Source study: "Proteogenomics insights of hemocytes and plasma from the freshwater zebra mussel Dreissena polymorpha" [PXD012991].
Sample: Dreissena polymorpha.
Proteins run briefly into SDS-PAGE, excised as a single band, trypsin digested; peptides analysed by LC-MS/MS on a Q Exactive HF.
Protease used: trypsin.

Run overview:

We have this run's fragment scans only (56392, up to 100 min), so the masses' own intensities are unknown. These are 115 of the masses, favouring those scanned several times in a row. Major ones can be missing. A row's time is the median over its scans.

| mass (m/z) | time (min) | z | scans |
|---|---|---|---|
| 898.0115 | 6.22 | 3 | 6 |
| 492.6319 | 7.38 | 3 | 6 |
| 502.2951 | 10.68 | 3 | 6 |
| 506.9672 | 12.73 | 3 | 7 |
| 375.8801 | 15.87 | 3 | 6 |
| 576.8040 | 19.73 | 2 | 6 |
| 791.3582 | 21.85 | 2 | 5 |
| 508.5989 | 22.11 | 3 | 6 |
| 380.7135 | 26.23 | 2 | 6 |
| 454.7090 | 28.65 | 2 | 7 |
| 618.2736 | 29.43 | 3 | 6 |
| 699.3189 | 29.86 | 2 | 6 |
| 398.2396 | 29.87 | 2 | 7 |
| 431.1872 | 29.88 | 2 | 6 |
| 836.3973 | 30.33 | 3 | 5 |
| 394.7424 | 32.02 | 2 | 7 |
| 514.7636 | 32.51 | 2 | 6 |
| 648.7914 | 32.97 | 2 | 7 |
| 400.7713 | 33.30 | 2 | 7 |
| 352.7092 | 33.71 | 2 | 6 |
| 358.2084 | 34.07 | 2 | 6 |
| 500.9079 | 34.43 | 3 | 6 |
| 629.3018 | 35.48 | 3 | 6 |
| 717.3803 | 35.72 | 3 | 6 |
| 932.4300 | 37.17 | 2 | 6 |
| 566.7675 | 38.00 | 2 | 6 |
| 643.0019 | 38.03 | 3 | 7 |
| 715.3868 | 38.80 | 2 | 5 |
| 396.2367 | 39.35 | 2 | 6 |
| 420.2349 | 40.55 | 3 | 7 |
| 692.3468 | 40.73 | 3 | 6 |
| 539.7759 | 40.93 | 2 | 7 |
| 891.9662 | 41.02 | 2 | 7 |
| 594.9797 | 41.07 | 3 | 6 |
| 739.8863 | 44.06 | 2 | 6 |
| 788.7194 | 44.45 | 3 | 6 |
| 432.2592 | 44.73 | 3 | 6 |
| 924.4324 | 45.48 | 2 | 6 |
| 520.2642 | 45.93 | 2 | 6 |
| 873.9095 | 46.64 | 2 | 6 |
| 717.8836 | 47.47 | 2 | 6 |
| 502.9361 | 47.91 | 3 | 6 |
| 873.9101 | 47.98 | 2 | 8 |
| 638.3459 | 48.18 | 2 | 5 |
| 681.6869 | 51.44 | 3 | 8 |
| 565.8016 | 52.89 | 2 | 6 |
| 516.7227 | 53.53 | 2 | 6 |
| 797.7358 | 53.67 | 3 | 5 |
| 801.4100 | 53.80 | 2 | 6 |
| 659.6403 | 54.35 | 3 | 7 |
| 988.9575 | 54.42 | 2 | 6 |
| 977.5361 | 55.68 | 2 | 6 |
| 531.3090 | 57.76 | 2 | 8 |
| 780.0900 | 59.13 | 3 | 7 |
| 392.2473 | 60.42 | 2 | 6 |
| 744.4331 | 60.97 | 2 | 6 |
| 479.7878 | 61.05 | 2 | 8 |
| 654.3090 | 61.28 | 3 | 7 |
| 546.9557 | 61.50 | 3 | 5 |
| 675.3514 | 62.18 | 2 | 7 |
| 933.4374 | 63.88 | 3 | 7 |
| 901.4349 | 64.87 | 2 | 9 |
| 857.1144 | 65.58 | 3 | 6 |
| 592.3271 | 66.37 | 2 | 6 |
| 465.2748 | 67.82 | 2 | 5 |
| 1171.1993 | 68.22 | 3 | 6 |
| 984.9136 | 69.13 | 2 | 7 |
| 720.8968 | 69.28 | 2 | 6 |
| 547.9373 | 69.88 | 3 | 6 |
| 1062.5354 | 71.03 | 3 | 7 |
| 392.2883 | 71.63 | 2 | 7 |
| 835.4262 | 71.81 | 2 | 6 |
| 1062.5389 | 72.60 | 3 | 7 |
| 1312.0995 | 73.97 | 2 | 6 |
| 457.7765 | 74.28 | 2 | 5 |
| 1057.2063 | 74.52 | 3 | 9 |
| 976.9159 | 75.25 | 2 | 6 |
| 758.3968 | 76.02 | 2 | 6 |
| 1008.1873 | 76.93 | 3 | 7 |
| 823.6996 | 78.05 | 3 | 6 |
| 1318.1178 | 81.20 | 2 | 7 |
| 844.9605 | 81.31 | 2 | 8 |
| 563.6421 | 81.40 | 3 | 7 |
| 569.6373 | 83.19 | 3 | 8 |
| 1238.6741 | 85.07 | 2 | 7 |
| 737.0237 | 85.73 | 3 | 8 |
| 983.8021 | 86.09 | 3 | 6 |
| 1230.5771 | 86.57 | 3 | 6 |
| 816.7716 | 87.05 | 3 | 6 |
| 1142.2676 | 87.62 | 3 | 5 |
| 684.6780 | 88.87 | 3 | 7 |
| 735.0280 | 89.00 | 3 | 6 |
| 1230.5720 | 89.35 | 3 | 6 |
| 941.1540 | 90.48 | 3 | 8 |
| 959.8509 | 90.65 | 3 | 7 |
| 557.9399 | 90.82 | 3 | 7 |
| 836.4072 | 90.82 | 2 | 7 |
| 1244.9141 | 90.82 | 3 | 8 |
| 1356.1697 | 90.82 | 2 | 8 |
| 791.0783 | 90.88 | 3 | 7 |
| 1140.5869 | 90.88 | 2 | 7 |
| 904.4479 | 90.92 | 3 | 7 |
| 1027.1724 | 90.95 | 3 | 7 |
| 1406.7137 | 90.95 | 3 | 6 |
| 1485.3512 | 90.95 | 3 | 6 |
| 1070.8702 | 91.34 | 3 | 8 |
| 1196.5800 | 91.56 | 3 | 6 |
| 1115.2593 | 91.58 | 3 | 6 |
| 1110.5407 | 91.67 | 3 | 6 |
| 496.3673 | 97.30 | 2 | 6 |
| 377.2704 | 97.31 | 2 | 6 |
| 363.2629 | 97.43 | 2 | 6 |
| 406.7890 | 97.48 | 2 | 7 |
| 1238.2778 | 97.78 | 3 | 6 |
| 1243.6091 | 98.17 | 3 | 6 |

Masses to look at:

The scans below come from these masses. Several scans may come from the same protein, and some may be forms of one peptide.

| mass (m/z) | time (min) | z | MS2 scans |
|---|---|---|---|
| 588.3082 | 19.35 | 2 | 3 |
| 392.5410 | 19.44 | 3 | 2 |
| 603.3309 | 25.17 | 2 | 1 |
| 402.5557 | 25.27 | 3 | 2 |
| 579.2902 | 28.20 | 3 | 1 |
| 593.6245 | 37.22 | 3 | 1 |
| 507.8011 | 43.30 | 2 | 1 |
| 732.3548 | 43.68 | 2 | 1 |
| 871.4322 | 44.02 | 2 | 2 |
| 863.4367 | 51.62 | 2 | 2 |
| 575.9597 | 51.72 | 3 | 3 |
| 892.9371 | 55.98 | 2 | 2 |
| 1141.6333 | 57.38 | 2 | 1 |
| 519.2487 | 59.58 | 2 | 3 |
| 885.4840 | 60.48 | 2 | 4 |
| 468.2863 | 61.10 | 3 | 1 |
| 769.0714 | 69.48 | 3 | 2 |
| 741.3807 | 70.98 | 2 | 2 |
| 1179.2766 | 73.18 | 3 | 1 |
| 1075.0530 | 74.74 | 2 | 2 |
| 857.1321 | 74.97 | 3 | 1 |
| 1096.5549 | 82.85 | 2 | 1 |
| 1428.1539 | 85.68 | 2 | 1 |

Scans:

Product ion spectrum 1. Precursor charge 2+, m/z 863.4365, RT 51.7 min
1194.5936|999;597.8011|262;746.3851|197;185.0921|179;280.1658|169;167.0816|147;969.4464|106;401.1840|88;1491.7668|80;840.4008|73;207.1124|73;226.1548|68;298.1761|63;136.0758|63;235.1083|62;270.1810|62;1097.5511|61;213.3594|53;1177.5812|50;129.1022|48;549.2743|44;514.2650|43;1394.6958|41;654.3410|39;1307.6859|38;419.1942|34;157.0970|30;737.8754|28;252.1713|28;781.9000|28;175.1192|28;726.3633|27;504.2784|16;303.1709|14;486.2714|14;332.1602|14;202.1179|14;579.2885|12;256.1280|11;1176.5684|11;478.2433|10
Likeliest peptide: YAPSIPKENFTAMTR
ID confidence: 0.99
From: Malate dehydrogenase (DPMN_087807, A0A9D4KTC6)
Peak annotations:
175.1192 y1 +R
478.2433 y4 +AMT
579.2885 y5 +T
726.3633 y6 +F
840.4008 y7 +N
969.4464 y8 +E
1097.5511 y9 +K
549.2743 y9^2
1194.5936 y10 +P
597.8011 y10^2
1307.6859 y11 +I
654.3410 y11^2
1394.6958 y12 +S
1491.7668 y13 +P
746.3851 y13^2
781.9000 y14^2 +A
235.1083 b2 +YA
332.1602 b3 +P
419.1942 b4 +S
1176.5684 y10-H2O
1177.5812 y10-NH3
737.8754 y13-NH3^2
401.1840 b4-H2O
514.2650 b5-H2O
207.1124 a2
157.0970 int(PS-CO)
167.0816 int(PS-H2O)
185.0921 int(PS)
226.1548 int(PK)
256.1280 int(APS)
280.1658 int(PSI-H2O)
298.1761 int(PSI)
136.0758 immonium Y

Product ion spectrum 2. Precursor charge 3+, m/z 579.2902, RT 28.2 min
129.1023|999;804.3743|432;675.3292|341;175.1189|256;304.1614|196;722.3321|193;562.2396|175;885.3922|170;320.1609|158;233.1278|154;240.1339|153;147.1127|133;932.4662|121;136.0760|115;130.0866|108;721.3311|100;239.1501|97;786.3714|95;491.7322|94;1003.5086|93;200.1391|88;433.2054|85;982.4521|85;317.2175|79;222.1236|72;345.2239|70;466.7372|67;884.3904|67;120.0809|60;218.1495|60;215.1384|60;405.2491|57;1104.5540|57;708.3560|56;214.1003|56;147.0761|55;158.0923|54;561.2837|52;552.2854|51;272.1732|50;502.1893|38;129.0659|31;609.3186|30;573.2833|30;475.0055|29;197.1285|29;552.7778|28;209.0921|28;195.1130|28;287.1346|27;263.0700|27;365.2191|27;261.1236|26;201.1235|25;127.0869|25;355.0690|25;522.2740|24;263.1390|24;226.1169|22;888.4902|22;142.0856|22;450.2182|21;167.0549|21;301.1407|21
Likeliest peptide: QKM[Oxidation]DLTAKELEEER
ID confidence: 0.99
From: Malate dehydrogenase (DPMN_087807, A0A9D4KTC6)
Peak annotations:
175.1189 y1 +R
304.1614 y2 +E
433.2054 y3 +E
562.2396 y4 +E
675.3292 y5 +L
804.3743 y6 +E
932.4662 y7 +K
466.7372 y7^2
1003.5086 y8 +A
1104.5540 y9 +T
552.7778 y9^2
609.3186 y10^2 +L
158.0923 y1-NH3
287.1346 y2-NH3
239.1501 b2-H2O
240.1339 b2-NH3
120.0809 b2-H2O^2
502.1893 b4-NH3
786.3714 b7-H2O
573.2833 precursor-H2O^3

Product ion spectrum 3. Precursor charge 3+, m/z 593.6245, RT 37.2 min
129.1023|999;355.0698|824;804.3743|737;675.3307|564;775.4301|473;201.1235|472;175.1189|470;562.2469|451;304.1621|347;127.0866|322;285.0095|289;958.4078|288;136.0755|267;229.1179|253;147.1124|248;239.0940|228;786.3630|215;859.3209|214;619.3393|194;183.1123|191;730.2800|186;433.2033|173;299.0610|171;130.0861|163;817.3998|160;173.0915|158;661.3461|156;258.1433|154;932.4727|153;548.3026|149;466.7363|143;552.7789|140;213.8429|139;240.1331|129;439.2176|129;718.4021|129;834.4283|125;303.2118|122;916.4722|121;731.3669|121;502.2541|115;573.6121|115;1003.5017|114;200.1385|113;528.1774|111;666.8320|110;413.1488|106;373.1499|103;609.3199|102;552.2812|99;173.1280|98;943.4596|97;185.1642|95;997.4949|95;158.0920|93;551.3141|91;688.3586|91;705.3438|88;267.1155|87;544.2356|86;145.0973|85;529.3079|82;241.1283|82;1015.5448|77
Against scan 2, this peptide measures about 43.00 Da heavier. Shared peaks include that scan's y2, y3, y4, y5, y6, y7, y7^2 and y8.
Likeliest peptide: QK[Carbamyl]M[Oxidation]DLTAKELEEER
ID confidence: 0.90
From: Malate dehydrogenase (DPMN_087807, A0A9D4KTC6)
Peak annotations:
175.1189 y1 +R
304.1621 y2 +E
433.2033 y3 +E
562.2469 y4 +E
675.3307 y5 +L
804.3743 y6 +E
932.4727 y7 +K
466.7363 y7^2
1003.5017 y8 +A
502.2541 y8^2
666.8320 y11^2 +DLT
552.7789 b9^2
609.3199 b10^2 +L
158.0920 y1-NH3
544.2356 y4-H2O
786.3630 y6-H2O
817.3998 y13-NH3^2

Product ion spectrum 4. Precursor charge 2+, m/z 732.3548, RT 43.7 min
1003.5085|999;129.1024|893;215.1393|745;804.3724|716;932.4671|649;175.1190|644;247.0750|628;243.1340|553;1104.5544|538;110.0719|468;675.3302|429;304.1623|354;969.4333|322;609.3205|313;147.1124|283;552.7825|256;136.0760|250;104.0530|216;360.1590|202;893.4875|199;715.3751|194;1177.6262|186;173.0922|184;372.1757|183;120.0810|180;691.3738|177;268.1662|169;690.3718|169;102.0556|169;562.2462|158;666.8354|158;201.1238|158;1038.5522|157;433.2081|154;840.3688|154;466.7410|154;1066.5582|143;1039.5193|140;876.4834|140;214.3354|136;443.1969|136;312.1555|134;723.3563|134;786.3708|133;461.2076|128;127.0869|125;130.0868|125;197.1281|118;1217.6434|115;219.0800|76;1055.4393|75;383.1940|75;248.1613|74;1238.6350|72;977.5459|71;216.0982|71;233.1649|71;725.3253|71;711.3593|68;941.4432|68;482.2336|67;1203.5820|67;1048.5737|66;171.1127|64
Compared with scan 2, the neutral mass is about 272.15 Da lighter. The peaks in common include that scan's y5, y6, y7, y7^2, y8, y9, y9^2 and y10^2.
Likeliest peptide: MDLTAKELEEER
ID confidence: 0.99
From: Malate dehydrogenase (DPMN_087807, A0A9D4KTC6)
Peak annotations:
175.1190 y1 +R
304.1623 y2 +E
433.2081 y3 +E
562.2462 y4 +E
675.3302 y5 +L
804.3724 y6 +E
932.4671 y7 +K
466.7410 y7^2
1003.5085 y8 +A
1104.5544 y9 +T
552.7825 y9^2
1217.6434 y10 +L
609.3205 y10^2
666.8354 y11^2 +D
247.0750 b2 +MD
360.1590 b3 +L
461.2076 b4 +T
786.3708 y6-H2O
443.1969 b4-H2O
219.0800 a2
723.3563 precursor-H2O^2
173.0922 int(TA)
197.1281 int(LT-H2O)
215.1393 int(LT)
243.1340 int(EL)
372.1757 int(ELE)
102.0556 immonium E
104.0530 immonium M

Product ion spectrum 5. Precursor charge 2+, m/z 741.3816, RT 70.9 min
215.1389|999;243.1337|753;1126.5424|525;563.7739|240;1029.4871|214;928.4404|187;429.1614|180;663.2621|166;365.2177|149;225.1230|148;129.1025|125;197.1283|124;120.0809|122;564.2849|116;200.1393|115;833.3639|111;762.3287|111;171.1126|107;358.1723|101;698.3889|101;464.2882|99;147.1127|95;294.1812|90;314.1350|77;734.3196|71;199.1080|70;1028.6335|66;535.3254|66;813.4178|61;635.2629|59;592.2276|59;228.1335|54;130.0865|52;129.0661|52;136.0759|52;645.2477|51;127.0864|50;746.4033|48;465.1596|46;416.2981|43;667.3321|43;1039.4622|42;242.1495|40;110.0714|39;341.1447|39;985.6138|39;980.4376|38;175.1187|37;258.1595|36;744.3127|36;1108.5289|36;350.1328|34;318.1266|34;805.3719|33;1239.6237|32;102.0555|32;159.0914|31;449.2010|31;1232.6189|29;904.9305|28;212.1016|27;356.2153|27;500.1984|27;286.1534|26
Likeliest peptide: EIIPTDDYAVAFK
ID confidence: 0.99
From: Malate dehydrogenase (DPMN_087807, A0A9D4KTC6)
Peak annotations:
147.1127 y1 +K
294.1812 y2 +F
365.2177 y3 +A
464.2882 y4 +V
535.3254 y5 +A
698.3889 y6 +Y
813.4178 y7 +D
928.4404 y8 +D
1029.4871 y9 +T
1126.5424 y10 +P
563.7739 y10^2
1239.6237 y11 +I
243.1337 b2 +EI
356.2153 b3 +I
129.1025 y1-H2O
130.0865 y1-NH3
1108.5289 y10-H2O
225.1230 b2-H2O
102.0555 a1
215.1389 a2
171.1126 int(AV)
199.1080 int(PT)
242.1495 int(AVA)
314.1350 int(PTD)
350.1328 int(DYA)
429.1614 int(PTDD)
449.2010 int(DYAV)
465.1596 int(DDYA)
592.2276 int(PTDDY)
663.2621 int(PTDDYA)
120.0809 immonium F
136.0759 immonium Y

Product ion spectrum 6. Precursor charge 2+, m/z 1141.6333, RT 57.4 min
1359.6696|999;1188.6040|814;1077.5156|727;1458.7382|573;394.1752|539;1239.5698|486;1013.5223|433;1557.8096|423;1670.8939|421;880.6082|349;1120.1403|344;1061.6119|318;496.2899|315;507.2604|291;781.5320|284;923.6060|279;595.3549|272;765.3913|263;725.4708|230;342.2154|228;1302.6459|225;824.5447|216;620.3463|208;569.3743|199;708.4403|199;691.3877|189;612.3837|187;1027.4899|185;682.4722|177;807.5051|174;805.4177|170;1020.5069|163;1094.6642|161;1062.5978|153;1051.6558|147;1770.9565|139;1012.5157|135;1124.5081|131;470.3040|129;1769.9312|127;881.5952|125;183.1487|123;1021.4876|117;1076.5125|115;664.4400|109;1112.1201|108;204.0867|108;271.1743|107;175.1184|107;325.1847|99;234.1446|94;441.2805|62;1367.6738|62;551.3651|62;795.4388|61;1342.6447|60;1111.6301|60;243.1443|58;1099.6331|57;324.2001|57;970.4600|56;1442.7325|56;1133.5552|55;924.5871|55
Likeliest peptide: KNVK[Carbamyl]VIVVGNPANTNALIC[Carbamidomethyl]SK
ID confidence: 0.90
From: Malate dehydrogenase (DPMN_087807, A0A9D4KTC6)
Peak annotations:
234.1446 y2 +SK
394.1752 y3 +C[Carbamidomethyl]
507.2604 y4 +I
620.3463 y5 +L
691.3877 y6 +A
805.4177 y7 +N
1020.5069 y9 +NT
1188.6040 y11 +PA
1302.6459 y12 +N
1359.6696 y13 +G
1458.7382 y14 +V
1557.8096 y15 +V
1670.8939 y16 +I
243.1443 b2 +KN
342.2154 b3 +V
612.3837 b5 +K[Carbamyl]V
725.4708 b6 +I
824.5447 b7 +V
923.6060 b8 +V
1094.6642 b10 +GN
1342.6447 y13-NH3
324.2001 b3-H2O
325.1847 b3-NH3
496.2899 b4-NH3
595.3549 b5-NH3
708.4403 b6-NH3
807.5051 b7-NH3
271.1743 int(VK[Carbamyl])

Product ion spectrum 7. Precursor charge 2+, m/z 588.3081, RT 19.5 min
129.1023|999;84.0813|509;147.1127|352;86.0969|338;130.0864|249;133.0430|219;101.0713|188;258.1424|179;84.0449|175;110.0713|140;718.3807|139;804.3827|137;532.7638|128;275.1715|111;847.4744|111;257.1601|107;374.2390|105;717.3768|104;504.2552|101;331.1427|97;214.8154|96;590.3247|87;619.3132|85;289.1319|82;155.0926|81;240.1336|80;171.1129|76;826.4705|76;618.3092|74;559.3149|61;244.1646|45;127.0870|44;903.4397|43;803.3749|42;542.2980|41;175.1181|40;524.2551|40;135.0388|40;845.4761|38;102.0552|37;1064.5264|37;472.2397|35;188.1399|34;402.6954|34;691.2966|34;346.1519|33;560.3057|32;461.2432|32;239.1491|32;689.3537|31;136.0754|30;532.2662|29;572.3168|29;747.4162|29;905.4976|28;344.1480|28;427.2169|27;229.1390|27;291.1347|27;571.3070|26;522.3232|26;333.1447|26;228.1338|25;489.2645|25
Likeliest peptide: LGC[Carbamidomethyl]KVEDVQK
ID confidence: 0.99
From: Malate dehydrogenase (DPMN_087807, A0A9D4KTC6)
Peak annotations:
147.1127 y1 +K
275.1715 y2 +Q
374.2390 y3 +V
489.2645 y4 +D
618.3092 y5 +E
717.3768 y6 +V
845.4761 y7 +K
171.1129 b2 +LG
331.1427 b3 +C[Carbamidomethyl]
129.1023 y1-H2O
130.0864 y1-NH3
257.1601 y2-H2O
258.1424 y2-NH3
472.2397 y4-NH3
346.1519 int(GC[Carbamidomethyl]K)
84.0449 immonium E-H2O
84.0813 immonium K-NH3
86.0969 immonium L/I
101.0713 immonium Q
102.0552 immonium E
133.0430 immonium C(cam)

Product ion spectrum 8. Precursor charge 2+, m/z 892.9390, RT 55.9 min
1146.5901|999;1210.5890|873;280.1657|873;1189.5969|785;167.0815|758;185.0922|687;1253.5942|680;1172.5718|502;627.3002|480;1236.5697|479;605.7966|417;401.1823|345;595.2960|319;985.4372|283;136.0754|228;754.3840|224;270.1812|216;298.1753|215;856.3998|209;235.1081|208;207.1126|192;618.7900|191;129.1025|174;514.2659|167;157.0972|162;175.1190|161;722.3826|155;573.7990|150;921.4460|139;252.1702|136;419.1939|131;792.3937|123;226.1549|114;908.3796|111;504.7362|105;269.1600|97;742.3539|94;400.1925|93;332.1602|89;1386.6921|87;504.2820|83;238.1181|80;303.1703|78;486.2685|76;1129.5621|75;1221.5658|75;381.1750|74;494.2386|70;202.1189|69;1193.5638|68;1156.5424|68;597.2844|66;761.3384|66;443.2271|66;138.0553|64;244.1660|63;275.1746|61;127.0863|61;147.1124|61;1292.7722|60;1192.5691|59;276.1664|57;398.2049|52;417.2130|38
Relative to scan 1, this peptide measures about 59.00 Da heavier. Shared peaks include scan 1's b2, b3, b4 and y1. Shifted by that mass, divided by the ion's charge: scan 1's y9 to 1156.5424, y10 to 1253.5942, y10^2 to 627.3002.
Likeliest peptide: YAPSIPK[Carbamyl]ENFTAM[Oxidation]TR
ID confidence: 0.90
From: Malate dehydrogenase (DPMN_087807, A0A9D4KTC6)
Peak annotations:
175.1190 y1 +R
276.1664 y2 +T
494.2386 y4 +AM[Oxidation]
742.3539 y6 +FT
856.3998 y7 +N
985.4372 y8 +E
1156.5424 y9 +K[Carbamyl]
1253.5942 y10 +P
627.3002 y10^2
235.1081 b2 +YA
332.1602 b3 +P
419.1939 b4 +S
921.4460 y8-CH4SO
1189.5969 y10-CH4SO
1236.5697 y10-NH3
618.7900 y10-NH3^2
401.1823 b4-H2O
514.2659 b5-H2O
1172.5718 b10-H2O
207.1126 a2
280.1657 int(PSI-H2O)
298.1753 int(PSI)
398.2049 int(PK[Carbamyl]E)
136.0754 immonium Y

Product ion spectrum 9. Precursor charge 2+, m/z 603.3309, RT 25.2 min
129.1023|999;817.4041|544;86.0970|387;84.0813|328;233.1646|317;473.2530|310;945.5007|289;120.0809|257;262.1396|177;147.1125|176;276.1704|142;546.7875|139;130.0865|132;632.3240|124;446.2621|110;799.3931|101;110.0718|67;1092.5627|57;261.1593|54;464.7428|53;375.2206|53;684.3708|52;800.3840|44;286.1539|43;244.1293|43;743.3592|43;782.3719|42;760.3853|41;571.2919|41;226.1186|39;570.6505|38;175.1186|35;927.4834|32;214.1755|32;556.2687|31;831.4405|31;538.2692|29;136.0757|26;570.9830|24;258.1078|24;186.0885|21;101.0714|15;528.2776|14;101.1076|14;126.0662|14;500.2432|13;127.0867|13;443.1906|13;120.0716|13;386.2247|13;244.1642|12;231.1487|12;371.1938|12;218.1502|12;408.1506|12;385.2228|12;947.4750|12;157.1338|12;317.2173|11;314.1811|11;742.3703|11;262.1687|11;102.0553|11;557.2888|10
Likeliest peptide: IFKGQGEALDK
ID confidence: 0.99
From: Malate dehydrogenase (DPMN_087807, A0A9D4KTC6)
Peak annotations:
147.1125 y1 +K
262.1396 y2 +D
375.2206 y3 +L
446.2621 y4 +A
632.3240 y6 +GE
817.4041 y8 +GQ
945.5007 y9 +K
473.2530 y9^2
1092.5627 y10 +F
546.7875 y10^2
261.1593 b2 +IF
831.4405 b8
129.1023 y1-H2O
130.0865 y1-NH3
244.1293 y2-H2O
557.2888 y5-H2O
742.3703 y7-H2O
799.3931 y8-H2O
800.3840 y8-NH3
464.7428 y9-NH3^2
538.2692 y10-NH3^2
927.4834 b9-NH3
233.1646 a2
186.0885 int(GQ)
258.1078 int(GEA)
276.1704 int(FK)
314.1811 int(KGQ)
371.1938 int(GEAL)
84.0813 immonium K-NH3
86.0970 immonium L/I
101.0714 immonium Q
101.1076 immonium K
102.0553 immonium E
120.0809 immonium F

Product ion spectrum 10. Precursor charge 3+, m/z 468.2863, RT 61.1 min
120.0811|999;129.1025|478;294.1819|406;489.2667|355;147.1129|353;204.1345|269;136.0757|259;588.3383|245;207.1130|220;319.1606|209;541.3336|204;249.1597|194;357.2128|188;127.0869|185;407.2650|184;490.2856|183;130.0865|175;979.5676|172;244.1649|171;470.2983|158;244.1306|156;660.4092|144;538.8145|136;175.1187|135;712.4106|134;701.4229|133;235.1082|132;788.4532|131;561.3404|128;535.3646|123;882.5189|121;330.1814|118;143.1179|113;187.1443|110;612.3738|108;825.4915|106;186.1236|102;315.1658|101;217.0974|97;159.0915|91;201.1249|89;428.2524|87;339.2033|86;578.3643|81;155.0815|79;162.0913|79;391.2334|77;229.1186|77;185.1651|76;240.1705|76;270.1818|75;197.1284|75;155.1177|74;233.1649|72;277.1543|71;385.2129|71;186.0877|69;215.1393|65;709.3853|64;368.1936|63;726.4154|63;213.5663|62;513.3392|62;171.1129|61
Likeliest peptide: KDLLAANVK[Carbamyl]IFK
ID confidence: 0.90
From: Malate dehydrogenase (DPMN_087807, A0A9D4KTC6)
Peak annotations:
147.1129 y1 +K
294.1819 y2 +F
407.2650 y3 +I
204.1345 y3^2
578.3643 y4 +K[Carbamyl]
244.1306 b2 +KD
357.2128 b3 +L
470.2983 b4 +L
541.3336 b5 +A
612.3738 b6 +A
726.4154 b7 +N
825.4915 b8 +V
129.1025 y1-H2O
130.0865 y1-NH3
277.1543 y2-NH3
561.3404 y4-NH3
660.4092 y5-NH3
339.2033 b3-H2O
709.3853 b7-NH3
979.5676 b9-NH3
490.2856 b9-NH3^2
513.3392 a5
186.0877 int(AN)
201.1249 int(DL-CO)
229.1186 int(DL)
120.0811 immonium F

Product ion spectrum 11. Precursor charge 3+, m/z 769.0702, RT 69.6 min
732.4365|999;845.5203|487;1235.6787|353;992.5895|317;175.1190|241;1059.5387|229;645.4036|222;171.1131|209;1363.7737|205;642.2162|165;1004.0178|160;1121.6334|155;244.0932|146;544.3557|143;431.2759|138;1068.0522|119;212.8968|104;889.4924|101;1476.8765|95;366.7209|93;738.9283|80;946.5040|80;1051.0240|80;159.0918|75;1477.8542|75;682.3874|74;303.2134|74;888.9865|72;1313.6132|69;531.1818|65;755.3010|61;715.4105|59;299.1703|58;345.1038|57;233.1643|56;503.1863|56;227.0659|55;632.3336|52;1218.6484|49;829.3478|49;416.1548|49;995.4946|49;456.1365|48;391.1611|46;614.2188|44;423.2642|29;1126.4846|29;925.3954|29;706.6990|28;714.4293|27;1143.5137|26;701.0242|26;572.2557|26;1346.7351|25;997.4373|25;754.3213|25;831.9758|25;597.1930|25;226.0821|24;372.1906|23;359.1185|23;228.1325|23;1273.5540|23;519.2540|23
Likeliest peptide: AVQDDNWLKNEFISTIQKR
ID confidence: 0.99
From: Malate dehydrogenase (DPMN_087807, A0A9D4KTC6)
Peak annotations:
175.1190 y1 +R
303.2134 y2 +K
431.2759 y3 +Q
544.3557 y4 +I
645.4036 y5 +T
732.4365 y6 +S
366.7209 y6^2
845.5203 y7 +I
423.2642 y7^2
992.5895 y8 +F
1121.6334 y9 +E
1235.6787 y10 +N
1363.7737 y11 +K
682.3874 y11^2
738.9283 y12^2 +L
831.9758 y13^2 +W
888.9865 y14^2 +N
946.5040 y15^2 +D
1004.0178 y16^2 +D
1068.0522 y17^2 +Q
171.1131 b2 +AV
299.1703 b3 +Q
829.3478 b7
1313.6132 b11
714.4293 y6-H2O
715.4105 y6-NH3
1218.6484 y10-NH3
1346.7351 y11-NH3
995.4946 y16-NH3^2
1059.5387 y17-NH3^2
925.3954 b8-NH3
228.1325 int(VQ)
244.0932 int(QD)
345.1038 int(DDN)
359.1185 int(QDD)
372.1906 int(KNE)
391.1611 int(NEF)
416.1548 int(DNW)
519.2540 int(KNEF)
531.1818 int(DDNW)
159.0918 immonium W
889.4924 y14^2 iso1

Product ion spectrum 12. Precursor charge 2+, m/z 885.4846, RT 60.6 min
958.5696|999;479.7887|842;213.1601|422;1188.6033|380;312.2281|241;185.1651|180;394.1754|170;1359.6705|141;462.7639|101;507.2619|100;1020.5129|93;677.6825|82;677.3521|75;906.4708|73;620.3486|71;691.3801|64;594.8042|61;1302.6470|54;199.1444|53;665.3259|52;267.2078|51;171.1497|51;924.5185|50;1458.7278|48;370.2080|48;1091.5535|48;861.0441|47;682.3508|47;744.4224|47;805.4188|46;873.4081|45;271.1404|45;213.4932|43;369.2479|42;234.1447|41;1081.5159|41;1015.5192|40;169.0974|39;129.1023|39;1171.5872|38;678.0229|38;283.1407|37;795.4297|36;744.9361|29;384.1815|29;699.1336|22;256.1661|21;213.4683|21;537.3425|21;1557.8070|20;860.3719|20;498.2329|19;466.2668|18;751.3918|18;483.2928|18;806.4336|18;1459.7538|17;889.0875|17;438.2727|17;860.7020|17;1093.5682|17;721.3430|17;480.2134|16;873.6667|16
Against scan 6, the neutral mass is about 512.30 Da lighter. Shared peaks include that scan's y6, y7, y9, y11, y12, y13, y14 and y15.
Likeliest peptide: VIVVGNPANTNALIC[Carbamidomethyl]SK
ID confidence: 0.99
From: Malate dehydrogenase (DPMN_087807, A0A9D4KTC6)
Peak annotations:
234.1447 y2 +SK
394.1754 y3 +C[Carbamidomethyl]
507.2619 y4 +I
620.3486 y5 +L
691.3801 y6 +A
805.4188 y7 +N
906.4708 y8 +T
1020.5129 y9 +N
1091.5535 y10 +A
1188.6033 y11 +P
594.8042 y11^2
1302.6470 y12 +N
1359.6705 y13 +G
1458.7278 y14 +V
1557.8070 y15 +V
213.1601 b2 +VI
312.2281 b3 +V
129.1023 y1-H2O
1171.5872 y11-NH3
185.1651 a2
169.0974 int(PA)
171.1497 int(VV-CO)
199.1444 int(VV)
256.1661 int(VVG)
271.1404 int(VGN)
283.1407 int(NPA)
369.2479 int(IVVG)
370.2080 int(VVGN)
498.2329 int(PANTN)

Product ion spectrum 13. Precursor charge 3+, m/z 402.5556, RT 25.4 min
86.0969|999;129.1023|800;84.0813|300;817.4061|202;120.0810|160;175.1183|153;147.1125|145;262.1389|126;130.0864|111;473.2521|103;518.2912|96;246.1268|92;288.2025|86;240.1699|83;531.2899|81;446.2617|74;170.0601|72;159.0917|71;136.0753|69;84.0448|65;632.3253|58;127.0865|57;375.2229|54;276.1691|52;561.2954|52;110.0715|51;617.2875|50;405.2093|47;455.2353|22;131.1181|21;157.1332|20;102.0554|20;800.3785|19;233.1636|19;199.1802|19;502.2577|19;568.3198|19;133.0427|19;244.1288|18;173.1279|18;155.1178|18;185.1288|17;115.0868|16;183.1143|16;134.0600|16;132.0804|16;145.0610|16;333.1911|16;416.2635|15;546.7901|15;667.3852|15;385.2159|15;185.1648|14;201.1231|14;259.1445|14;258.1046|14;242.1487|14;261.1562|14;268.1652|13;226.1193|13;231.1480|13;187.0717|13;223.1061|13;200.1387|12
The same neutral mass as scan 9, in a different charge state and at about the same time. Recurring here: that scan's y1, y2, y3, y4, y6, y8, y9^2 and y10^2.
Likeliest peptide: IFKGQGEALDK
ID confidence: 0.99
From: Malate dehydrogenase (DPMN_087807, A0A9D4KTC6)
Peak annotations:
147.1125 y1 +K
262.1389 y2 +D
375.2229 y3 +L
446.2617 y4 +A
632.3253 y6 +GE
817.4061 y8 +GQ
473.2521 y9^2 +K
546.7901 y10^2 +F
261.1562 b2 +IF
129.1023 y1-H2O
130.0864 y1-NH3
244.1288 y2-H2O
800.3785 y8-NH3
233.1636 a2
157.1332 int(AL-CO)
185.1288 int(AL)
187.0717 int(GE)
276.1691 int(FK)
333.1911 int(FKG)
84.0448 immonium E-H2O
84.0813 immonium K-NH3
86.0969 immonium L/I
102.0554 immonium E
120.0810 immonium F

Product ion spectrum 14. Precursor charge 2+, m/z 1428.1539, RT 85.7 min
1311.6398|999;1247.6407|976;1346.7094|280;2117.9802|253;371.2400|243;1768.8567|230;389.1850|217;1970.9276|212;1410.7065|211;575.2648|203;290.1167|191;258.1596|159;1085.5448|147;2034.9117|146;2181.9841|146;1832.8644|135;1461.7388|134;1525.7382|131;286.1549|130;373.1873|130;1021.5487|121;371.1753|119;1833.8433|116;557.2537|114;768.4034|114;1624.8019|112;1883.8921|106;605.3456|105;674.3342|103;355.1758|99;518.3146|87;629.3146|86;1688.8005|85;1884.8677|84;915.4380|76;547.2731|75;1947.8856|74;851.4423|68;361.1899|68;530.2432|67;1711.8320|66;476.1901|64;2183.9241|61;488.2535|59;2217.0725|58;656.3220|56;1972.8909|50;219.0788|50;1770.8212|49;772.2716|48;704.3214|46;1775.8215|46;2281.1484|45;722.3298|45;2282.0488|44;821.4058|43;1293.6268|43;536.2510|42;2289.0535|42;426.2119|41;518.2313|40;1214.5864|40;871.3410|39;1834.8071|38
Likeliest peptide: WVSMAVFSDGSYDVPEGLM[Oxidation]YSFPVR
ID confidence: 0.99
From: Malate dehydrogenase (DPMN_087807, A0A9D4KTC6)
Peak annotations:
371.2400 y3 +PVR
605.3456 y5 +SF
768.4034 y6 +Y
915.4380 y7 +M[Oxidation]
1085.5448 y9 +GL
1214.5864 y10 +E
1311.6398 y11 +P
1410.7065 y12 +V
1525.7382 y13 +D
1688.8005 y14 +Y
1775.8215 y15 +S
1832.8644 y16 +G
1947.8856 y17 +D
2034.9117 y18 +S
2181.9841 y19 +F
286.1549 b2 +WV
373.1873 b3 +S
575.2648 b5 +MA
674.3342 b6 +V
821.4058 b7 +F
851.4423 y7-CH4SO
1021.5487 y9-CH4SO
1247.6407 y11-CH4SO
1293.6268 y11-H2O
1346.7094 y12-CH4SO
1461.7388 y13-CH4SO
1624.8019 y14-CH4SO
1711.8320 y15-CH4SO
1768.8567 y16-CH4SO
1883.8921 y17-CH4SO
2117.9802 y19-CH4SO
355.1758 b3-H2O
557.2537 b5-H2O
656.3220 b6-H2O
258.1596 a2
547.2731 a5
219.0788 int(SM)
290.1167 int(SMA)
389.1850 int(VSMA)

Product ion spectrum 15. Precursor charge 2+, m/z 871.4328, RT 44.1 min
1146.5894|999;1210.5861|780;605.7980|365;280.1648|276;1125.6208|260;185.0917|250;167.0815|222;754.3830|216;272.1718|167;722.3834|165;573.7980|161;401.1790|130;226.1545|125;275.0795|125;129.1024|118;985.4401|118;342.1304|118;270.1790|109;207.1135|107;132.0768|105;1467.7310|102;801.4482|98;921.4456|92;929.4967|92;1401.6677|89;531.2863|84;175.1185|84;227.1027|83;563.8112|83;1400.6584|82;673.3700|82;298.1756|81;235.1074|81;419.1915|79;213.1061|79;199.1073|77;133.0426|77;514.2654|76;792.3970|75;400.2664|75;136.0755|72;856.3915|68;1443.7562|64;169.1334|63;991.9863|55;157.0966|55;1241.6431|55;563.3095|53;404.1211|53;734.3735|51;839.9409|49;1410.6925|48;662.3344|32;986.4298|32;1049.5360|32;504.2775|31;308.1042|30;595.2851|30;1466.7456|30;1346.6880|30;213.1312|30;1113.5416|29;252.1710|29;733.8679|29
Against scan 1, the neutral mass is about 15.99 Da heavier. Recurring here: scan 1's b2, b4 and y1. Moved by the same mass: that scan's y5 to 595.2851, y7 to 856.3915, y8 to 985.4401, y9 to 1113.5416, y10 to 1210.5861.
Likeliest peptide: YAPSIPKENFTAM[Oxidation]TR
ID confidence: 0.99
From: Malate dehydrogenase (DPMN_087807, A0A9D4KTC6)
Peak annotations:
175.1185 y1 +R
595.2851 y5
856.3915 y7 +NF
985.4401 y8 +E
1113.5416 y9 +K
1210.5861 y10 +P
605.7980 y10^2
662.3344 y11^2 +I
1410.6925 y12 +S
754.3830 y13^2 +P
235.1074 b2 +YA
419.1915 b4 +PS
531.2863 y5-CH4SO
792.3970 y7-CH4SO
921.4456 y8-CH4SO
1049.5360 y9-CH4SO
1146.5894 y10-CH4SO
573.7980 y10-CH4SO^2
1443.7562 y13-CH4SO
722.3834 y13-CH4SO^2
401.1790 b4-H2O
514.2654 b5-H2O
207.1135 a2
280.1648 int(PSI-H2O)
298.1756 int(PSI)
136.0755 immonium Y

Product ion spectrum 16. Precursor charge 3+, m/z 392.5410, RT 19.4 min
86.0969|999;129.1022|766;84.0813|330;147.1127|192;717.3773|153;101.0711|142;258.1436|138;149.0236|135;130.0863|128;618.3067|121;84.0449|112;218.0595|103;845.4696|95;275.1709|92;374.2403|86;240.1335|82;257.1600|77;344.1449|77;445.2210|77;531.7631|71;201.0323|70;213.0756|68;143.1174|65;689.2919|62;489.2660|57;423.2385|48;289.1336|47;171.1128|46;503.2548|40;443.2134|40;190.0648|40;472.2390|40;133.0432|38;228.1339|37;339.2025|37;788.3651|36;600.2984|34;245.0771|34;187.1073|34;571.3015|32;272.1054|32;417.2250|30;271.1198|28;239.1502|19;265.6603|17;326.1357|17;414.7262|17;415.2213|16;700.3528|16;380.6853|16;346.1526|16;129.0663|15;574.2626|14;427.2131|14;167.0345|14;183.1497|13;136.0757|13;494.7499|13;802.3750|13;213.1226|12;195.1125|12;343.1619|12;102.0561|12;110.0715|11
The same neutral mass as scan 7, at another charge and at about the same time. The peaks in common include that scan's b2, y1, y2, y3, y4, y5, y6 and y7.
Likeliest peptide: LGC[Carbamidomethyl]KVEDVQK
ID confidence: 0.99
From: Malate dehydrogenase (DPMN_087807, A0A9D4KTC6)
Peak annotations:
147.1127 y1 +K
275.1709 y2 +Q
374.2403 y3 +V
489.2660 y4 +D
618.3067 y5 +E
717.3773 y6 +V
845.4696 y7 +K
423.2385 y7^2
503.2548 y8^2 +C[Carbamidomethyl]
531.7631 y9^2 +G
171.1128 b2 +LG
802.3750 b7
129.1022 y1-H2O
130.0863 y1-NH3
257.1600 y2-H2O
258.1436 y2-NH3
472.2390 y4-NH3
600.2984 y5-H2O
700.3528 y6-NH3
414.7262 y7-NH3^2
143.1174 a2
190.0648 int(GC[Carbamidomethyl]-CO)
218.0595 int(GC[Carbamidomethyl])
228.1339 int(VQ)
245.0771 int(ED)
289.1336 int(C[Carbamidomethyl]K)
326.1357 int(VED-H2O)
343.1619 int(DVQ)
344.1449 int(VED)
346.1526 int(GC[Carbamidomethyl]K)
443.2134 int(VEDV)
445.2210 int(GC[Carbamidomethyl]KV)
84.0449 immonium E-H2O
84.0813 immonium K-NH3
86.0969 immonium L/I
101.0711 immonium Q
102.0561 immonium E
133.0432 immonium C(cam)

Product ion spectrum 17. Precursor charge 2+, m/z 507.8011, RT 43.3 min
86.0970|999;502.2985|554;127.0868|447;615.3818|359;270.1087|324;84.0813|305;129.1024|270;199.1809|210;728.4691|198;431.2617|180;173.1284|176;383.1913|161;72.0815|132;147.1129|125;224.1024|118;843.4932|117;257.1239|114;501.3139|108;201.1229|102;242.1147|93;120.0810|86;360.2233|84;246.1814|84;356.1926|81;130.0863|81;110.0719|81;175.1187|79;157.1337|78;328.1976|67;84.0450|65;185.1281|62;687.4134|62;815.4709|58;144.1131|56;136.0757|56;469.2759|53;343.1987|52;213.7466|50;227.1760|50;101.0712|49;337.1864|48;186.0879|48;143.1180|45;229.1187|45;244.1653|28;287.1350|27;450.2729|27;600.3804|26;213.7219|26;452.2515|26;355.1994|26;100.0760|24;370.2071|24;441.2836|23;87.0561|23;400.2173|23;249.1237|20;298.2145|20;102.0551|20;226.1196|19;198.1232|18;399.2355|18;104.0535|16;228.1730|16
Likeliest peptide: K[Carbamyl]DLLAANVK
ID confidence: 0.90
From: Malate dehydrogenase (DPMN_087807, A0A9D4KTC6)
Peak annotations:
147.1129 y1 +K
246.1814 y2 +V
360.2233 y3 +N
431.2617 y4 +A
502.2985 y5 +A
615.3818 y6 +L
728.4691 y7 +L
843.4932 y8 +D
287.1350 b2 +K[Carbamyl]D
400.2173 b3 +L
129.1024 y1-H2O
130.0863 y1-NH3
228.1730 y2-H2O
343.1987 y3-NH3
270.1087 b2-NH3
383.1913 b3-NH3
144.1131 a1
157.1337 int(LA-CO)
185.1281 int(LA)
186.0879 int(AN)
199.1809 int(LL-CO)
201.1229 int(DL-CO)
227.1760 int(LL)
229.1187 int(DL)
257.1239 int(AAN)
298.2145 int(LLA)
356.1926 int(AANV)
370.2071 int(LAAN)
72.0815 immonium V
84.0813 immonium K-NH3
86.0970 immonium L/I
87.0561 immonium N

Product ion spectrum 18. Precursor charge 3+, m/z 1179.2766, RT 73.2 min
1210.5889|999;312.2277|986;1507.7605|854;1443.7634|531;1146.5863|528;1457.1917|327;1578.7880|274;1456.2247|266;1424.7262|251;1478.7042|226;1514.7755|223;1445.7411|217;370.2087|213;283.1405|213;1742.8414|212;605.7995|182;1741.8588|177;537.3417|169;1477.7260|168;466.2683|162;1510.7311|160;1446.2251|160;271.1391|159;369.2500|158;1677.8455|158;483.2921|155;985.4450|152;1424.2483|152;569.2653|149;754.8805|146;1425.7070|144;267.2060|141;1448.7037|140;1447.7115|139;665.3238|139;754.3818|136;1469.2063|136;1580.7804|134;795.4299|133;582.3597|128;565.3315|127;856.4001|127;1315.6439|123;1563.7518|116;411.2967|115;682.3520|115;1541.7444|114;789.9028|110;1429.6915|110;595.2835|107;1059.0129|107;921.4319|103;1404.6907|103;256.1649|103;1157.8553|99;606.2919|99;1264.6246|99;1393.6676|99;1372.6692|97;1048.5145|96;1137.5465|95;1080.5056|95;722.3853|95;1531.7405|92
Likeliest peptide: no confident match

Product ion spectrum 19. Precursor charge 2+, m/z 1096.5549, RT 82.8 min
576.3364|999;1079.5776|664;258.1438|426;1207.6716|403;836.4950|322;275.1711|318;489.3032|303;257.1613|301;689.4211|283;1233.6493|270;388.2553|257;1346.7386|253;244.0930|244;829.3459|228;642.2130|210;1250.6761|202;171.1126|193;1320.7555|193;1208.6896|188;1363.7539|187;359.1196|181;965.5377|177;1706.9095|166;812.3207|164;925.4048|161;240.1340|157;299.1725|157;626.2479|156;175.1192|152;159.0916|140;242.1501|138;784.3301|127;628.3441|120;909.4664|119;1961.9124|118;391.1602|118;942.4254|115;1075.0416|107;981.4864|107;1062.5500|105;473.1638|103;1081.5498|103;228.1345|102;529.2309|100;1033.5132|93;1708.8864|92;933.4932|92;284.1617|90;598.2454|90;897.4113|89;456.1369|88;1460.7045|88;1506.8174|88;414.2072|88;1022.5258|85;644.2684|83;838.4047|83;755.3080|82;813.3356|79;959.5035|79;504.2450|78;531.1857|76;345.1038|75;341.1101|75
Against scan 11, this peptide measures about 113.09 Da lighter. The peaks in common include scan 11's b2, b3 and b7. Shifted by that mass: that scan's y11 to 1250.6761 (y10 here).
Likeliest peptide: AVQDDNWLK[Carbamyl]NEFISTIQK
ID confidence: 0.90
From: Malate dehydrogenase (DPMN_087807, A0A9D4KTC6)
Peak annotations:
275.1711 y2 +QK
388.2553 y3 +I
489.3032 y4 +T
576.3364 y5 +S
689.4211 y6 +I
836.4950 y7 +F
965.5377 y8 +E
1079.5776 y9 +N
1250.6761 y10 +K[Carbamyl]
1363.7539 y11 +L
171.1126 b2 +AV
299.1725 b3 +Q
529.2309 b5 +DD
829.3459 b7 +NW
942.4254 b8 +L
257.1613 y2-H2O
258.1438 y2-NH3
1062.5500 y9-NH3
1233.6493 y10-NH3
1346.7386 y11-NH3
626.2479 b6-NH3
812.3207 b7-NH3
925.4048 b8-NH3
228.1345 int(VQ)
242.1501 int(IQ)
244.0930 int(QD)
345.1038 int(DDN)
359.1196 int(QDD)
391.1602 int(NEF)
473.1638 int(QDDN)
504.2450 int(NEFI)
531.1857 int(DDNW)
159.0916 immonium W

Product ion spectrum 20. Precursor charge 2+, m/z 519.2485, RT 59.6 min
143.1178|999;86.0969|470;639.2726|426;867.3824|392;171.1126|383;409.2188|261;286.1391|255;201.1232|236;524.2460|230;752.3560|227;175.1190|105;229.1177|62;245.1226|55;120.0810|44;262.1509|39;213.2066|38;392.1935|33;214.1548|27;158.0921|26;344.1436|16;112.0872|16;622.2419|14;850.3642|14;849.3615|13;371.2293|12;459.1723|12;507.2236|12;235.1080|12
Likeliest peptide: GLDIDDFSR
ID confidence: 0.99
From: Malate dehydrogenase (DPMN_087807, A0A9D4KTC6)
Peak annotations:
175.1190 y1 +R
262.1509 y2 +S
409.2188 y3 +F
524.2460 y4 +D
639.2726 y5 +D
752.3560 y6 +I
867.3824 y7 +D
171.1126 b2 +GL
286.1391 b3 +D
158.0921 y1-NH3
245.1226 y2-NH3
392.1935 y3-NH3
507.2236 y4-NH3
622.2419 y5-NH3
850.3642 y7-NH3
143.1178 a2
201.1232 int(LD-CO)
229.1177 int(LD)
235.1080 int(FS)
344.1436 int(DID)
459.1723 int(DIDD)
86.0969 immonium L/I
112.0872 immonium R-NH3
120.0810 immonium F

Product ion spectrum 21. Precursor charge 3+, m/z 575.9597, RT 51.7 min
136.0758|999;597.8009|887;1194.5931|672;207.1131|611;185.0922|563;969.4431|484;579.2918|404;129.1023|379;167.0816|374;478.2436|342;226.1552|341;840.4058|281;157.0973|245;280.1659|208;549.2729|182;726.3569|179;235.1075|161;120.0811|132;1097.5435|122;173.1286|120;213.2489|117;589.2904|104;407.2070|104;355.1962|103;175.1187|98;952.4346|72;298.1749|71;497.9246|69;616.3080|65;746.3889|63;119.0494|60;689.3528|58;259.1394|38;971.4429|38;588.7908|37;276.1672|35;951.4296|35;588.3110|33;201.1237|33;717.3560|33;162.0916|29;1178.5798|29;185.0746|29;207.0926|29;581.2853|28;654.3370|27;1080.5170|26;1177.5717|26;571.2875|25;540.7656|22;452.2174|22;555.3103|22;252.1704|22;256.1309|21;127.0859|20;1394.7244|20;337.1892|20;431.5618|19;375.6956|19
Same neutral mass as scan 1, in a different charge state and at about the same time. Recurring here: scan 1's y8, y9, y9^2, y10, y10^2, y11^2, y12 and y13^2.
Likeliest peptide: YAPSIPKENFTAMTR
ID confidence: 0.99
From: Malate dehydrogenase (DPMN_087807, A0A9D4KTC6)
Peak annotations:
175.1187 y1 +R
276.1672 y2 +T
407.2070 y3 +M
478.2436 y4 +A
579.2918 y5 +T
726.3569 y6 +F
840.4058 y7 +N
969.4431 y8 +E
1097.5435 y9 +K
549.2729 y9^2
1194.5931 y10 +P
597.8009 y10^2
654.3370 y11^2 +I
1394.7244 y12 +S
746.3889 y13^2 +P
497.9246 y13^3
235.1075 b2 +YA
259.1394 y2-NH3
951.4296 y8-H2O
1080.5170 y9-NH3
540.7656 y9-NH3^2
1177.5717 y10-NH3
588.7908 y10-H2O^2
589.2904 y10-NH3^2
689.3528 y12-NH3^2
616.3080 b11-NH3^2
207.1131 a2
157.0973 int(PS-CO)
167.0816 int(PS-H2O)
173.1286 int(SI-CO)
185.0922 int(PS)
201.1237 int(SI)
226.1552 int(PK)
256.1309 int(APS)
280.1659 int(PSI-H2O)
298.1749 int(PSI)
337.1892 int(PKE-H2O)
355.1962 int(PKE)
717.3560 int(PKENFT)
120.0811 immonium F
136.0758 immonium Y
1178.5798 y10-NH3 iso1

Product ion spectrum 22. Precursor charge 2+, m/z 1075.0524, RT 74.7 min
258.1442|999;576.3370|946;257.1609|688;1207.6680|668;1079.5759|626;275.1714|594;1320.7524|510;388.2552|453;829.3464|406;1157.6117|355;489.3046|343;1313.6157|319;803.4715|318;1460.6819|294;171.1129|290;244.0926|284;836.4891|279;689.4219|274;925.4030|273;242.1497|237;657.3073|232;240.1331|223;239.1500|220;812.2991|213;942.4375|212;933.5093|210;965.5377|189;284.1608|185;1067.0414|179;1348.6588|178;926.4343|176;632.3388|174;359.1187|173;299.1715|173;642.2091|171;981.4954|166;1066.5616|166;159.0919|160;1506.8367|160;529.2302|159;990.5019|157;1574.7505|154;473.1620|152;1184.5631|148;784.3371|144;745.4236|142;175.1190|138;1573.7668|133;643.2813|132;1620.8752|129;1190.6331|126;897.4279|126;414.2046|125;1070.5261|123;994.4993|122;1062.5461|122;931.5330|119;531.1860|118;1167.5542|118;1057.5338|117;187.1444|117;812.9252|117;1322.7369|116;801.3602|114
Compared with scan 19, this peptide measures about 43.01 Da lighter. The peaks in common include scan 19's y2, y3, y4, y5, y6, y7, y8 and y9. Shifted by that mass: that scan's y10 to 1207.6680, y11 to 1320.7524.
Likeliest peptide: AVQDDNWLKNEFISTIQK
ID confidence: 0.99
From: Malate dehydrogenase (DPMN_087807, A0A9D4KTC6)
Peak annotations:
275.1714 y2 +QK
388.2552 y3 +I
489.3046 y4 +T
576.3370 y5 +S
689.4219 y6 +I
836.4891 y7 +F
965.5377 y8 +E
1079.5759 y9 +N
1207.6680 y10 +K
1320.7524 y11 +L
1506.8367 y12 +W
1620.8752 y13 +N
171.1129 b2 +AV
299.1715 b3 +Q
529.2302 b5 +DD
829.3464 b7 +NW
942.4375 b8 +L
1070.5261 b9 +K
1184.5631 b10 +N
1313.6157 b11 +E
657.3073 b11^2
1460.6819 b12 +F
1573.7668 b13 +I
257.1609 y2-H2O
258.1442 y2-NH3
1062.5461 y9-NH3
1190.6331 y10-NH3
981.4954 y16-NH3^2
925.4030 b8-NH3
1167.5542 b10-NH3
242.1497 int(IQ)
244.0926 int(QD)
359.1187 int(QDD)
473.1620 int(QDDN)
531.1860 int(DDNW)
159.0919 immonium W

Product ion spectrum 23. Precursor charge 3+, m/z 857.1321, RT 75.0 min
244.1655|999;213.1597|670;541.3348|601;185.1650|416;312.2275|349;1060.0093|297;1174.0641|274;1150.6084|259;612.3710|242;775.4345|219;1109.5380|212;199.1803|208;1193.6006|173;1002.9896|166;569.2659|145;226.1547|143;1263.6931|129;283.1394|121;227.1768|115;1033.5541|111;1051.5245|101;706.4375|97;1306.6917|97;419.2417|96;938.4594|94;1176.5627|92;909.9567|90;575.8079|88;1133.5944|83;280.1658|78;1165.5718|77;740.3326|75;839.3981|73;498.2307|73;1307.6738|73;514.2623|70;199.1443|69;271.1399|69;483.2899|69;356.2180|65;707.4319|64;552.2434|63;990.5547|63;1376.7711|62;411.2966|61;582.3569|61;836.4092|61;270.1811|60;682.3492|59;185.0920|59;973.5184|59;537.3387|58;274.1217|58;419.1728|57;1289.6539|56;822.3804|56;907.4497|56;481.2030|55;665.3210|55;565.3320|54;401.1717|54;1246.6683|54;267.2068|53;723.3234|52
Relative to scan 12, this peptide measures about 799.42 Da heavier. Recurring here: scan 12's b2 and b3. Moved by the same mass: scan 12's y2 to 1033.5541 (y9 here), y3 to 1193.6006 (y10 here), y4 to 1306.6917 (y11 here).
Likeliest peptide: VIVVGNPANTNALIC[Carbamidomethyl]SK[Carbamyl]YAPSIPK
ID confidence: 0.90
From: Malate dehydrogenase (DPMN_087807, A0A9D4KTC6)
Peak annotations:
244.1655 y2 +PK
541.3348 y5 +PSI
612.3710 y6 +A
775.4345 y7 +Y
1033.5541 y9 +SK[Carbamyl]
1193.6006 y10 +C[Carbamidomethyl]
1306.6917 y11 +I
1051.5245 y19^2
213.1597 b2 +VI
312.2275 b3 +V
411.2966 b4 +V
582.3569 b6 +GN
1150.6084 b12
1263.6931 b13 +L
1376.7711 b14 +I
226.1547 y2-H2O
1176.5627 y10-NH3
1289.6539 y11-NH3
565.3320 b6-NH3
1133.5944 b12-NH3
1246.6683 b13-NH3
185.1650 a2
185.0920 int(PS)
199.1443 int(VV)
199.1803 int(LI-CO)
227.1768 int(LI)
271.1399 int(VGN)
274.1217 int(IC[Carbamidomethyl])
283.1394 int(NPA)
419.1728 int(C[Carbamidomethyl]SK[Carbamyl])
498.2307 int(PANTN)
569.2659 int(PANTNA)

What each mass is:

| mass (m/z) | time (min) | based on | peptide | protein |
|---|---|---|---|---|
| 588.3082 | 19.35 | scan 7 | LGC[Carbamidomethyl]KVEDVQK | Malate dehydrogenase (A0A9D4KTC6) |
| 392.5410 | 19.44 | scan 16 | LGC[Carbamidomethyl]KVEDVQK | Malate dehydrogenase (A0A9D4KTC6) |
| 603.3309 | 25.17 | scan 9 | IFKGQGEALDK | Malate dehydrogenase (A0A9D4KTC6) |
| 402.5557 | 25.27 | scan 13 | IFKGQGEALDK | Malate dehydrogenase (A0A9D4KTC6) |
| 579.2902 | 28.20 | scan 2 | QKM[Oxidation]DLTAKELEEER | Malate dehydrogenase (A0A9D4KTC6) |
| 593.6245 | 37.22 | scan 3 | QK[Carbamyl]M[Oxidation]DLTAKELEEER | Malate dehydrogenase (A0A9D4KTC6) |
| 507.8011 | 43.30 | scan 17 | K[Carbamyl]DLLAANVK | Malate dehydrogenase (A0A9D4KTC6) |
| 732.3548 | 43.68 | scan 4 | MDLTAKELEEER | Malate dehydrogenase (A0A9D4KTC6) |
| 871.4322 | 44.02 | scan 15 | YAPSIPKENFTAM[Oxidation]TR | Malate dehydrogenase (A0A9D4KTC6) |
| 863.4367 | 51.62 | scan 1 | YAPSIPKENFTAMTR | Malate dehydrogenase (A0A9D4KTC6) |
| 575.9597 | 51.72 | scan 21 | YAPSIPKENFTAMTR | Malate dehydrogenase (A0A9D4KTC6) |
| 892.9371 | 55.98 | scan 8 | YAPSIPK[Carbamyl]ENFTAM[Oxidation]TR | Malate dehydrogenase (A0A9D4KTC6) |
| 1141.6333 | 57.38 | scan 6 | KNVK[Carbamyl]VIVVGNPANTNALIC[Carbamidomethyl]SK | Malate dehydrogenase (A0A9D4KTC6) |
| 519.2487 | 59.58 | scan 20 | GLDIDDFSR | Malate dehydrogenase (A0A9D4KTC6) |
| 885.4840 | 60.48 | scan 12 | VIVVGNPANTNALIC[Carbamidomethyl]SK | Malate dehydrogenase (A0A9D4KTC6) |
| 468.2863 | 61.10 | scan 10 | KDLLAANVK[Carbamyl]IFK | Malate dehydrogenase (A0A9D4KTC6) |
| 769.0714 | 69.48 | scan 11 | AVQDDNWLKNEFISTIQKR | Malate dehydrogenase (A0A9D4KTC6) |
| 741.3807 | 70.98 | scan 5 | EIIPTDDYAVAFK | Malate dehydrogenase (A0A9D4KTC6) |
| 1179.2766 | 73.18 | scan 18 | not assigned | - |
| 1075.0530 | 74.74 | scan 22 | AVQDDNWLKNEFISTIQK | Malate dehydrogenase (A0A9D4KTC6) |
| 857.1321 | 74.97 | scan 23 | VIVVGNPANTNALIC[Carbamidomethyl]SK[Carbamyl]YAPSIPK | Malate dehydrogenase (A0A9D4KTC6) |
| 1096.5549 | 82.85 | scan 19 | AVQDDNWLK[Carbamyl]NEFISTIQK | Malate dehydrogenase (A0A9D4KTC6) |
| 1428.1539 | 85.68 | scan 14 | WVSMAVFSDGSYDVPEGLM[Oxidation]YSFPVR | Malate dehydrogenase (A0A9D4KTC6) |

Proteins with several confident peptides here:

- Scans 1, 2, 3, 4, 5, 6, 7, 8, 9, 10, 11, 12, 13, 14, 15, 16, 17, 19, 20, 21, 22 and 23: 15 peptides of Malate dehydrogenase (DPMN_087807, A0A9D4KTC6). These scans cover residues 67-79, 99-118, 122-157, 171-180, 212-230, 266-290 and 302-324 of its 333 residues.